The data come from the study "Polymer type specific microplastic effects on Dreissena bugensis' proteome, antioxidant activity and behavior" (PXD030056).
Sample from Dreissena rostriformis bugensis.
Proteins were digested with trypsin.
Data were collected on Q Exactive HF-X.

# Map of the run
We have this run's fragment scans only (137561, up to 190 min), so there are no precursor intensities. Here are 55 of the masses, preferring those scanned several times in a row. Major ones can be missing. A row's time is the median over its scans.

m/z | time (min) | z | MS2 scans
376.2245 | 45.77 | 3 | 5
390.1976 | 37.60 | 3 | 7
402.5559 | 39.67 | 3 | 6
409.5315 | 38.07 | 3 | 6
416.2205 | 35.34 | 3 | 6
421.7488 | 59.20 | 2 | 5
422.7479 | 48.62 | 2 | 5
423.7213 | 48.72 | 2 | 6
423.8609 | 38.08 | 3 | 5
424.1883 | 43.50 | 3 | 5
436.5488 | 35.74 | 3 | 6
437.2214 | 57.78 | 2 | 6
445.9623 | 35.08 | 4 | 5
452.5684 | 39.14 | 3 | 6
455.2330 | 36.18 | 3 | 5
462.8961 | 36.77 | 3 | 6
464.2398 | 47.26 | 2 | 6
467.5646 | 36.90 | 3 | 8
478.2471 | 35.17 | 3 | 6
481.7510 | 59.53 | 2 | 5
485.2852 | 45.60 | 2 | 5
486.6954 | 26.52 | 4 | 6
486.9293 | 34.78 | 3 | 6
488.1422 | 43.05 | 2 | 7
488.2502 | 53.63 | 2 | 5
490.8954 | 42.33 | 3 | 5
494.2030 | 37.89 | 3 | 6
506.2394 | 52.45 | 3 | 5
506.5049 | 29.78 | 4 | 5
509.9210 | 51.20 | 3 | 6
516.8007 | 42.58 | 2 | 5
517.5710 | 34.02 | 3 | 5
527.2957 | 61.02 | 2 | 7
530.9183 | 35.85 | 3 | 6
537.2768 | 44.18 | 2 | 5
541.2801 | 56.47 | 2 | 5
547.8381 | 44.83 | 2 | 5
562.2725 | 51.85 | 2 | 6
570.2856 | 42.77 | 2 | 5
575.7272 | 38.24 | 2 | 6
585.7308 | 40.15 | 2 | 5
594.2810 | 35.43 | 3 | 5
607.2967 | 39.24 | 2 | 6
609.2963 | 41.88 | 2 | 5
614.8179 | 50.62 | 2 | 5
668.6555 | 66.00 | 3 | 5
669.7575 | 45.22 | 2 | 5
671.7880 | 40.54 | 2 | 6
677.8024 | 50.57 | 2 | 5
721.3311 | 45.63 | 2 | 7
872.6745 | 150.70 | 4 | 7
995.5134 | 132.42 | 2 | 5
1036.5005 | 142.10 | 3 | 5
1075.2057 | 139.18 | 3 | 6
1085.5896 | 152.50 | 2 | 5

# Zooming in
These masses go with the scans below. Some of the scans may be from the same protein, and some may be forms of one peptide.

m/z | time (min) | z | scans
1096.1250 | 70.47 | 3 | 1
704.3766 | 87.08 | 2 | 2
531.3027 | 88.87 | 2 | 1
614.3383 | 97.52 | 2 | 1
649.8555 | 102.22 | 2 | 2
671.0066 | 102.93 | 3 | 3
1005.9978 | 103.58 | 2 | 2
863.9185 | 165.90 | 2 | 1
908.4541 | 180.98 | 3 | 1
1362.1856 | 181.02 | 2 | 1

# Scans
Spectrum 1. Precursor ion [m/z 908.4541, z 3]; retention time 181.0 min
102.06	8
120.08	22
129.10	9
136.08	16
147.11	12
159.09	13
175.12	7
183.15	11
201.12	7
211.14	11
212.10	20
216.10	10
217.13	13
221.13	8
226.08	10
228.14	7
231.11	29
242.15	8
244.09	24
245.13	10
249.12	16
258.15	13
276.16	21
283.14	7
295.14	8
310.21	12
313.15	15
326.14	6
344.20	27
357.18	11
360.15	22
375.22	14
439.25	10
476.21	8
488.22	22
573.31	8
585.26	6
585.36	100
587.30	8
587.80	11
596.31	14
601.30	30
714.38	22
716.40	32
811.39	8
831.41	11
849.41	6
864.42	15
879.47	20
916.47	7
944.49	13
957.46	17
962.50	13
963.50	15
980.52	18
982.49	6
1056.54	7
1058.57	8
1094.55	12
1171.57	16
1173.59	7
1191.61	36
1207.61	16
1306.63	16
Peak annotations:
mz,ion
147.11,y_1
276.16,y_2
375.22,y_3
585.36,y_5
716.40,y_6
879.47,y_7
980.52,y_8
1094.55,y_9
1191.61,y_10
596.31,y_10²⁺
1306.63,y_11
249.12,b_2
849.41,b_7
962.50,b_8
129.10,y_1-H2O
258.15,y_2-H2O
963.50,y_8-NH3
1173.59,y_10-H2O
587.30,y_10-H2O²⁺
587.80,y_10-NH3²⁺
231.11,b_2-H2O
344.20,b_3-H2O
831.41,b_7-H2O
944.49,b_8-H2O
221.13,a_2
183.15,internal-IP-CO
211.14,internal-IP
212.10,internal-PN
216.10,internal-NT
217.13,internal-PF-CO
228.14,internal-LN
242.15,internal-QL
244.09,internal-DQ
245.13,internal-PF
295.14,internal-PNT-H2O
310.21,internal-PLV
313.15,internal-PNT
357.18,internal-DQL
360.15,internal-PFD
439.25,internal-PLVE
476.21,internal-PNTY
488.22,internal-PFDQ
601.30,internal-PFDQL
714.38,internal-PFDQLL
102.06,Imm-E
120.08,Imm-F
136.08,Imm-Y
Interpretation: FTIPFDQLLNEVDPNTYMPLVEK
Certainty: very strong, 99%
Also possible: none found
From: a variant or close relative of Uncharacterized protein (DPMN_059409, A0A9D4C424, Dreissena polymorpha)

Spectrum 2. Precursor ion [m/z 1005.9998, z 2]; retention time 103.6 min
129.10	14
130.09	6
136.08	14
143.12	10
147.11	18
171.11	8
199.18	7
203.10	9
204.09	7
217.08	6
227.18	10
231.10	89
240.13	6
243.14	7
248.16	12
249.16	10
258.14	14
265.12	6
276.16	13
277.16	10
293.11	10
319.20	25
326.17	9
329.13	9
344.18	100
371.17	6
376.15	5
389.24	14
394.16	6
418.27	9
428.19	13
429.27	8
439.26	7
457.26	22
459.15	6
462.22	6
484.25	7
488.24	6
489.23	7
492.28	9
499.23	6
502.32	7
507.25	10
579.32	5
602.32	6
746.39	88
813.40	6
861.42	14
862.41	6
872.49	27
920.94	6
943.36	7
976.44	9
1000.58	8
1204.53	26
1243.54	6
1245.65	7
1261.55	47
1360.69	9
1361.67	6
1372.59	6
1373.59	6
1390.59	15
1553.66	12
Peak annotations:
mz,ion
147.11,y_1
276.16,y_2
389.24,y_3
502.32,y_4
872.49,y_7
1000.58,y_8
1360.69,y_11
920.94,y_15²⁺
171.11,b_2
488.24,b_5
129.10,y_1-H2O
130.09,y_1-NH3
258.14,y_2-H2O
492.28,y_8-NH3²⁺
861.42,y_14-H2O²⁺
143.12,a_2
371.17,internal-PSW
484.25,internal-PSWL
136.08,Imm-Y
Interpretation: GLTDTYDMNKPSWLIEK
Certainty: very strong, 99%
Also possible: none found
From: a variant or close relative of Uncharacterized protein (DPMN_059409, A0A9D4C424, Dreissena polymorpha)

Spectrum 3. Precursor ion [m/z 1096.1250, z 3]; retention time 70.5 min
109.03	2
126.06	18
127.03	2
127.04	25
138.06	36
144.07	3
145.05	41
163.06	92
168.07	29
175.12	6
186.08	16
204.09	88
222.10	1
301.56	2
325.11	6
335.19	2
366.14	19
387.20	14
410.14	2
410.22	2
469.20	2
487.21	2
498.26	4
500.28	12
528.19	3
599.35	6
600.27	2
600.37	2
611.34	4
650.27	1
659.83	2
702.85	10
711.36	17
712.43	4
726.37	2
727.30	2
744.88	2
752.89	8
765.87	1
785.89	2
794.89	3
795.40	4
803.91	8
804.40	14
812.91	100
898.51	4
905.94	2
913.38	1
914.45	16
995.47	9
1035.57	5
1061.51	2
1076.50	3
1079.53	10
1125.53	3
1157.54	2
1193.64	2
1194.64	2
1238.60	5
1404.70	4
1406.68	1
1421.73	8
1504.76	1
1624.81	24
Peak annotations:
mz,ion
175.12,y_1
387.20,y_3
500.28,y_4
599.35,y_5
712.43,y_6
898.51,y_7
1035.57,y_8
1193.64,y_10
138.06,HexNAc fragment oxonium
144.07,HexNAc fragment oxonium
168.07,HexNAc-2H2O oxonium
186.08,HexNAc-H2O oxonium
204.09,HexNAc oxonium
366.14,HexHexNAc oxonium
528.19,Hex2HexNAc oxonium
711.36,Y0²⁺
812.91,Y1²⁺
914.45,Y2²⁺
995.47,Y3²⁺
1076.50,Y4²⁺
1157.54,Y5²⁺
1421.73,Y0
1624.81,Y1
1194.64,y_10 iso1
Interpretation: NN(+1864.63)GTHWIVLPDR
Certainty: strong, 90%
Also possible: none found
From: a variant or close relative of Uncharacterized protein (DPMN_059409, A0A9D4C424, Dreissena polymorpha)

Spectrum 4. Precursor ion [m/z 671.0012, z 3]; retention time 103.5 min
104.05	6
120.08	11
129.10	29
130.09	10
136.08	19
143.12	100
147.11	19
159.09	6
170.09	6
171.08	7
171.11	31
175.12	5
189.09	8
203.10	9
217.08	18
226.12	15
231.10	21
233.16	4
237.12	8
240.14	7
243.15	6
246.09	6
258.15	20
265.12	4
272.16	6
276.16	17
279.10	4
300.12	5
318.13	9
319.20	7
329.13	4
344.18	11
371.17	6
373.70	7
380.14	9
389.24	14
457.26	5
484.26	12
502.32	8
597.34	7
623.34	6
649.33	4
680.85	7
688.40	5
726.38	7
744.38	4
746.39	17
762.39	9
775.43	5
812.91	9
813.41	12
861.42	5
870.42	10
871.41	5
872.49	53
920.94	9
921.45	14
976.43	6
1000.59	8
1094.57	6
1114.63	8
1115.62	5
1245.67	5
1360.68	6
Same neutral mass as scan 2, in a different charge state and at about the same time. Recurring here: scan 2's b_2, y_1, y_2, y_3, y_4, y_7, y_8 and y_15²⁺.
Peak annotations:
mz,ion
147.11,y_1
276.16,y_2
389.24,y_3
502.32,y_4
688.40,y_5
775.43,y_6
872.49,y_7
1000.59,y_8
1114.63,y_9
1245.67,y_10
623.34,y_10²⁺
680.85,y_11²⁺
762.39,y_12²⁺
812.91,y_13²⁺
870.42,y_14²⁺
920.94,y_15²⁺
171.11,b_2
272.16,b_3
129.10,y_1-H2O
130.09,y_1-NH3
258.15,y_2-H2O
861.42,y_14-H2O²⁺
143.12,a_2
189.09,internal-TD-CO
217.08,internal-TD
237.12,internal-TY-CO
243.15,internal-NK
246.09,internal-MN
265.12,internal-TY
279.10,internal-YD
300.12,internal-TDT-H2O
318.13,internal-TDT
371.17,internal-PSW
380.14,internal-DTY
484.26,internal-PSWL
597.34,internal-PSWLI
726.38,internal-PSWLIE
104.05,Imm-M
136.08,Imm-Y
159.09,Imm-W
813.41,y_13²⁺ iso1
921.45,y_15²⁺ iso1
Interpretation: GLTDTYDMNKPSWLIEK
Certainty: very strong, 99%
Also possible: none found
From: a variant or close relative of Uncharacterized protein (DPMN_059409, A0A9D4C424, Dreissena polymorpha)

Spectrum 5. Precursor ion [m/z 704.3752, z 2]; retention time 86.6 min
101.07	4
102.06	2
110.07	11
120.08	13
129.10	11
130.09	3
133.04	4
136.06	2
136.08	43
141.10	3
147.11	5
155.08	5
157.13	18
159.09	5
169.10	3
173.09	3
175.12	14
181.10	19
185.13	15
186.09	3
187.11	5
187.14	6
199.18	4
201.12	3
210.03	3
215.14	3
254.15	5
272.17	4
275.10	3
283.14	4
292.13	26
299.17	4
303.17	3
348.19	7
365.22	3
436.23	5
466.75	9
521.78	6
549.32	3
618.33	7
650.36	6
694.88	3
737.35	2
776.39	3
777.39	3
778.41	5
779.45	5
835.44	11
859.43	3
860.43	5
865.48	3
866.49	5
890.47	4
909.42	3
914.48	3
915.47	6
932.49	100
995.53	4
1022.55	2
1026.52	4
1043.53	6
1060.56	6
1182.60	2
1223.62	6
Peak annotations:
mz,ion
175.12,y_1
436.23,y_3
549.32,y_4
650.36,y_5
778.41,y_6
835.44,y_7
932.49,y_8
466.75,y_8²⁺
1060.56,y_9
1223.62,y_10
185.13,b_2
348.19,b_3
859.43,b_8
914.48,y_8-H2O
915.47,y_8-NH3
1043.53,y_9-NH3
521.78,y_9-H2O²⁺
157.13,a_2
155.08,internal-PG
186.09,internal-GQ
187.14,internal-TI-CO
215.14,internal-TI
283.14,internal-QPG
292.13,internal-YQ
101.07,Imm-Q
120.08,Imm-F
136.08,Imm-Y
Interpretation: AIYQPGQTINFR
Certainty: very strong, 99%
Also possible: none found
From: Uncharacterized protein (DPMN_059409, A0A9D4C424, Dreissena polymorpha)

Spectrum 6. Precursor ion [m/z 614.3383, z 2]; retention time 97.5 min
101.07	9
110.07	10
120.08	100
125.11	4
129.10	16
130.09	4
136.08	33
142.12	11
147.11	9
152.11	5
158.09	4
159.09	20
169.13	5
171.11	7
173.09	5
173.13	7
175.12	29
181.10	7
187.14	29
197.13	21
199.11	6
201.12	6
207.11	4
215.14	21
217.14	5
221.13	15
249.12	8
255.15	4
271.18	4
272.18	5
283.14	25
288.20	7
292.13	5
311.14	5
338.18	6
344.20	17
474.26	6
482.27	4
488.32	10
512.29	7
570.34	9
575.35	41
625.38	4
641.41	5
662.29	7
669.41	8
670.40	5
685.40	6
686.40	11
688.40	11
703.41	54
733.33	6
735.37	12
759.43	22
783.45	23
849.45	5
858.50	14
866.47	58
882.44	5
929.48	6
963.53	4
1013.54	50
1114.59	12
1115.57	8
Peak annotations:
mz,ion
175.12,y_1
288.20,y_2
488.32,y_4
575.35,y_5
703.41,y_6
866.47,y_7
1013.54,y_8
1114.59,y_9
215.14,b_2
158.09,y_1-NH3
271.18,y_2-NH3
685.40,y_6-H2O
849.45,y_7-NH3
197.13,b_2-H2O
344.20,b_3-H2O
187.14,a_2
173.13,internal-SI-CO
201.12,internal-SI
221.13,internal-TF-CO
249.12,internal-TF
283.14,internal-FY-CO
292.13,internal-YQ
311.14,internal-FY
101.07,Imm-Q
120.08,Imm-F
136.08,Imm-Y
Interpretation: LTFYQSSILR
Certainty: very strong, 99%
Also possible: none found
From: a variant or close relative of Uncharacterized protein (DPMN_059409, A0A9D4C424, Dreissena polymorpha)

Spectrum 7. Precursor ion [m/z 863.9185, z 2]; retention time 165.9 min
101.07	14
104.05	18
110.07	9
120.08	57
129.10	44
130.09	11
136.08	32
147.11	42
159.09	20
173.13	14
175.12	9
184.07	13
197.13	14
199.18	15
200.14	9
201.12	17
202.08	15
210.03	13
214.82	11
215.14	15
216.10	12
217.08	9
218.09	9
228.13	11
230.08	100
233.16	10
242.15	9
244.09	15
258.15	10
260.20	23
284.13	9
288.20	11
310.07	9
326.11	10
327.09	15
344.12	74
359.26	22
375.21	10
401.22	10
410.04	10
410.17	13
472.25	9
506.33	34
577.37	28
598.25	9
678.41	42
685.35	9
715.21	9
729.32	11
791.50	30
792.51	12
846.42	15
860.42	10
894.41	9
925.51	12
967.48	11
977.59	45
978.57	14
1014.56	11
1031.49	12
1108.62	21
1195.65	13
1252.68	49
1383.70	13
Peak annotations:
mz,ion
147.11,y_1
260.20,y_2
359.26,y_3
506.33,y_4
577.37,y_5
678.41,y_6
791.50,y_7
977.59,y_8
1108.62,y_9
1195.65,y_10
1252.68,y_11
1383.70,y_12
230.08,b_2
344.12,b_3
129.10,y_1-H2O
130.09,y_1-NH3
326.11,b_3-H2O
327.09,b_3-NH3
202.08,a_2
197.13,internal-LT-H2O
215.14,internal-LT
401.22,internal-WLT
472.25,internal-WLTA
104.05,Imm-M
120.08,Imm-F
159.09,Imm-W
Interpretation: NDNMGSMWLTAFVLK
Certainty: very strong, 99%
Also possible: none found
From: a variant or close relative of Uncharacterized protein (DPMN_059409, A0A9D4C424, Dreissena polymorpha)

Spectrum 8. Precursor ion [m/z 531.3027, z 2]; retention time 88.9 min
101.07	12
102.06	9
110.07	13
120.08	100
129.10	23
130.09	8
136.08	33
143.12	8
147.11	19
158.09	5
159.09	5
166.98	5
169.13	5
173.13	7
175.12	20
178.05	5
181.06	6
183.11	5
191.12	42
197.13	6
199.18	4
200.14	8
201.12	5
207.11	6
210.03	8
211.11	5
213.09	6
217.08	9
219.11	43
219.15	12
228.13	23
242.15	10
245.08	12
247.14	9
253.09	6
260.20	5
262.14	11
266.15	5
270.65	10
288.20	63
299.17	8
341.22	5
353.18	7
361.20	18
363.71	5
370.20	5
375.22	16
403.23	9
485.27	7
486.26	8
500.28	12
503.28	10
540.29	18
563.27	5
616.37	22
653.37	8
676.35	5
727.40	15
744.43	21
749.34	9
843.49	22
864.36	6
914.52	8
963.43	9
Peak annotations:
mz,ion
147.11,y_1
262.14,y_2
375.22,y_3
503.28,y_4
616.37,y_5
744.43,y_6
843.49,y_7
914.52,y_8
219.11,b_2
129.10,y_1-H2O
130.09,y_1-NH3
485.27,y_4-H2O
486.26,y_4-NH3
727.40,y_6-NH3
363.71,y_6-H2O²⁺
191.12,a_2
200.14,internal-VQ-CO
228.13,internal-VQ
242.15,internal-QI
299.17,internal-AVQ
341.22,internal-VQI
101.07,Imm-Q
120.08,Imm-F
Interpretation: FAVQIQLDK
Certainty: very strong, 99%
Also possible: none found
From: Uncharacterized protein (DPMN_059409, A0A9D4C424, Dreissena polymorpha)

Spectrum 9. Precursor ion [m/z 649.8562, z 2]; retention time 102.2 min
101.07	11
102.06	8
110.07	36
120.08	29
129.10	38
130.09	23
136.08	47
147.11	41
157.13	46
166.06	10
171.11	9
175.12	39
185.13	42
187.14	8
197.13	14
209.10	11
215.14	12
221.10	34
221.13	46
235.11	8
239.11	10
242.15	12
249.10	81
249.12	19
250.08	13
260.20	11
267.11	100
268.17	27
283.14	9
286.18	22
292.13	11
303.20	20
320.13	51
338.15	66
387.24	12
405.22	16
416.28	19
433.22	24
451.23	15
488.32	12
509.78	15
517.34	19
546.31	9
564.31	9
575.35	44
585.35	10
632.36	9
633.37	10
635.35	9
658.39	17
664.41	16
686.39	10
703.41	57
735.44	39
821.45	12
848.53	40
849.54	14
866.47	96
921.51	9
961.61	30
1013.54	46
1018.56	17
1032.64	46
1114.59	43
Relative to scan 6, this peptide measures about 71.04 Da heavier. Shared peaks include that scan's y_1, y_4, y_5, y_6, y_7, y_8 and y_9. Shifted by that mass: that scan's b_2 to 286.18 (b_3 here).
Peak annotations:
mz,ion
175.12,y_1
488.32,y_4
575.35,y_5
703.41,y_6
866.47,y_7
1013.54,y_8
1114.59,y_9
185.13,b_2
286.18,b_3
686.39,y_6-NH3
268.17,b_3-H2O
157.13,a_2
101.07,Imm-Q
120.08,Imm-F
136.08,Imm-Y
Interpretation: ALTFYQSSILR
Certainty: very strong, 99%
Also possible: none found
From: a variant or close relative of Uncharacterized protein (DPMN_059409, A0A9D4C424, Dreissena polymorpha)
Another precursor seems to contribute: EHALLAFTLGVK (2+), giving y_1 147.11, b_2 267.11, y_3 303.20, b_3 338.15, y_4 416.28, b_4 451.23, y_5 517.34, b_6 635.35, y_7 735.44, y_8 848.53, y_9 961.61, y_10 1032.64

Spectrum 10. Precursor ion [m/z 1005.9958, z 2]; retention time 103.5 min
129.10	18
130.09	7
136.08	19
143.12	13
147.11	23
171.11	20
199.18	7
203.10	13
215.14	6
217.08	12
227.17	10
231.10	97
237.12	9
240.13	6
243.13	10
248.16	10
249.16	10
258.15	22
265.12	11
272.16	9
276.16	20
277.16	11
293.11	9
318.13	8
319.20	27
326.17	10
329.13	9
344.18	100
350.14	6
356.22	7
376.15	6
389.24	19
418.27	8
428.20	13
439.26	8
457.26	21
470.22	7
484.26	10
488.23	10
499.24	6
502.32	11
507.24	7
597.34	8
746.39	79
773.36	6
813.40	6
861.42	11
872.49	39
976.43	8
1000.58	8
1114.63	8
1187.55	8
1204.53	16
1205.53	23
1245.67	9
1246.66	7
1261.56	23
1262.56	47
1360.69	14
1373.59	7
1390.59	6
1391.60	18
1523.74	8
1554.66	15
Same neutral mass as scan 4, in a different charge state and at about the same time. The peaks in common include that scan's y_1, y_2, y_3, y_4, y_7, y_8, y_9 and y_10.
Peak annotations:
mz,ion
147.11,y_1
276.16,y_2
389.24,y_3
502.32,y_4
872.49,y_7
1000.58,y_8
1114.63,y_9
1245.67,y_10
1360.69,y_11
1523.74,y_12
171.11,b_2
272.16,b_3
488.23,b_5
129.10,y_1-H2O
130.09,y_1-NH3
258.15,y_2-H2O
861.42,y_14-H2O²⁺
470.22,b_5-H2O
143.12,a_2
318.13,internal-TDT
356.22,internal-LIE
484.26,internal-PSWL
597.34,internal-PSWLI
136.08,Imm-Y
Interpretation: GLTDTYDMNKPSWLIEK
Certainty: very strong, 99%
Also possible: none found
From: a variant or close relative of Uncharacterized protein (DPMN_059409, A0A9D4C424, Dreissena polymorpha)

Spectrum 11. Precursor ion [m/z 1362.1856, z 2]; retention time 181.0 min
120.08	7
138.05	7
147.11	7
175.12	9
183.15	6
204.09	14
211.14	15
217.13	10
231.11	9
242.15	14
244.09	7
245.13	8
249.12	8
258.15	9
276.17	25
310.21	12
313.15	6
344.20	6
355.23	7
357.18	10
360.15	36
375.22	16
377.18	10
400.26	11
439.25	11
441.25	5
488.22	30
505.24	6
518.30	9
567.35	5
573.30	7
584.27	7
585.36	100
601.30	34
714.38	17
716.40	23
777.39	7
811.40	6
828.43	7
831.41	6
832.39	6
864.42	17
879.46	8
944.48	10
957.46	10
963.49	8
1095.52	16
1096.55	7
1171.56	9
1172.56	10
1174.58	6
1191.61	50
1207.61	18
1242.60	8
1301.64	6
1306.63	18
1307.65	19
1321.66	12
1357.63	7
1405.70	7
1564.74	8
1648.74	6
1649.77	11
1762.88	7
The same neutral mass as scan 1, at another charge and at about the same time. Recurring here: scan 1's b_2, y_1, y_3, y_5, y_6, y_7, y_10 and y_11.
Peak annotations:
mz,ion
147.11,y_1
375.22,y_3
585.36,y_5
716.40,y_6
879.46,y_7
1191.61,y_10
1306.63,y_11
1405.70,y_12
249.12,b_2
258.15,y_2-H2O
567.35,y_5-H2O
963.49,y_8-NH3
1174.58,y_10-NH3
231.11,b_2-H2O
344.20,b_3-H2O
441.25,b_4-H2O
831.41,b_7-H2O
832.39,b_7-NH3
944.48,b_8-H2O
1301.64,b_11-NH3
310.21,internal-PLV
313.15,internal-PNT
355.23,internal-QLL
357.18,internal-DQL
360.15,internal-PFD
439.25,internal-PLVE
488.22,internal-PFDQ
601.30,internal-PFDQL
714.38,internal-PFDQLL
120.08,Imm-F
Interpretation: FTIPFDQLLNEVDPNTYMPLVEK
Certainty: strong, 90%
Also possible: none found
From: a variant or close relative of Uncharacterized protein (DPMN_059409, A0A9D4C424, Dreissena polymorpha)

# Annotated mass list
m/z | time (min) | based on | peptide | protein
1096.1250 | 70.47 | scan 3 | NN(+1864.63)GTHWIVLPDR | a variant or close relative of Uncharacterized protein (A0A9D4C424)
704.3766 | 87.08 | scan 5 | AIYQPGQTINFR | Uncharacterized protein (A0A9D4C424)
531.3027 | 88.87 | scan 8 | FAVQIQLDK | Uncharacterized protein (A0A9D4C424)
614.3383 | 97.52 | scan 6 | LTFYQSSILR | a variant or close relative of Uncharacterized protein (A0A9D4C424)
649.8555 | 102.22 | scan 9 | ALTFYQSSILR | a variant or close relative of Uncharacterized protein (A0A9D4C424)
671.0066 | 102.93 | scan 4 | GLTDTYDMNKPSWLIEK | a variant or close relative of Uncharacterized protein (A0A9D4C424)
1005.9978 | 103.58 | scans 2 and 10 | GLTDTYDMNKPSWLIEK | a variant or close relative of Uncharacterized protein (A0A9D4C424)
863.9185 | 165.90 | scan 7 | NDNMGSMWLTAFVLK | a variant or close relative of Uncharacterized protein (A0A9D4C424)
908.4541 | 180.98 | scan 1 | FTIPFDQLLNEVDPNTYMPLVEK | a variant or close relative of Uncharacterized protein (A0A9D4C424)
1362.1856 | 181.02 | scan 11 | FTIPFDQLLNEVDPNTYMPLVEK | a variant or close relative of Uncharacterized protein (A0A9D4C424)

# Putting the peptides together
- Scans 1, 2, 3, 4, 5, 6, 7, 8, 9, 10 and 11: 8 peptides of Uncharacterized protein (DPMN_059409, A0A9D4C424, Dreissena polymorpha) or of its close relatives.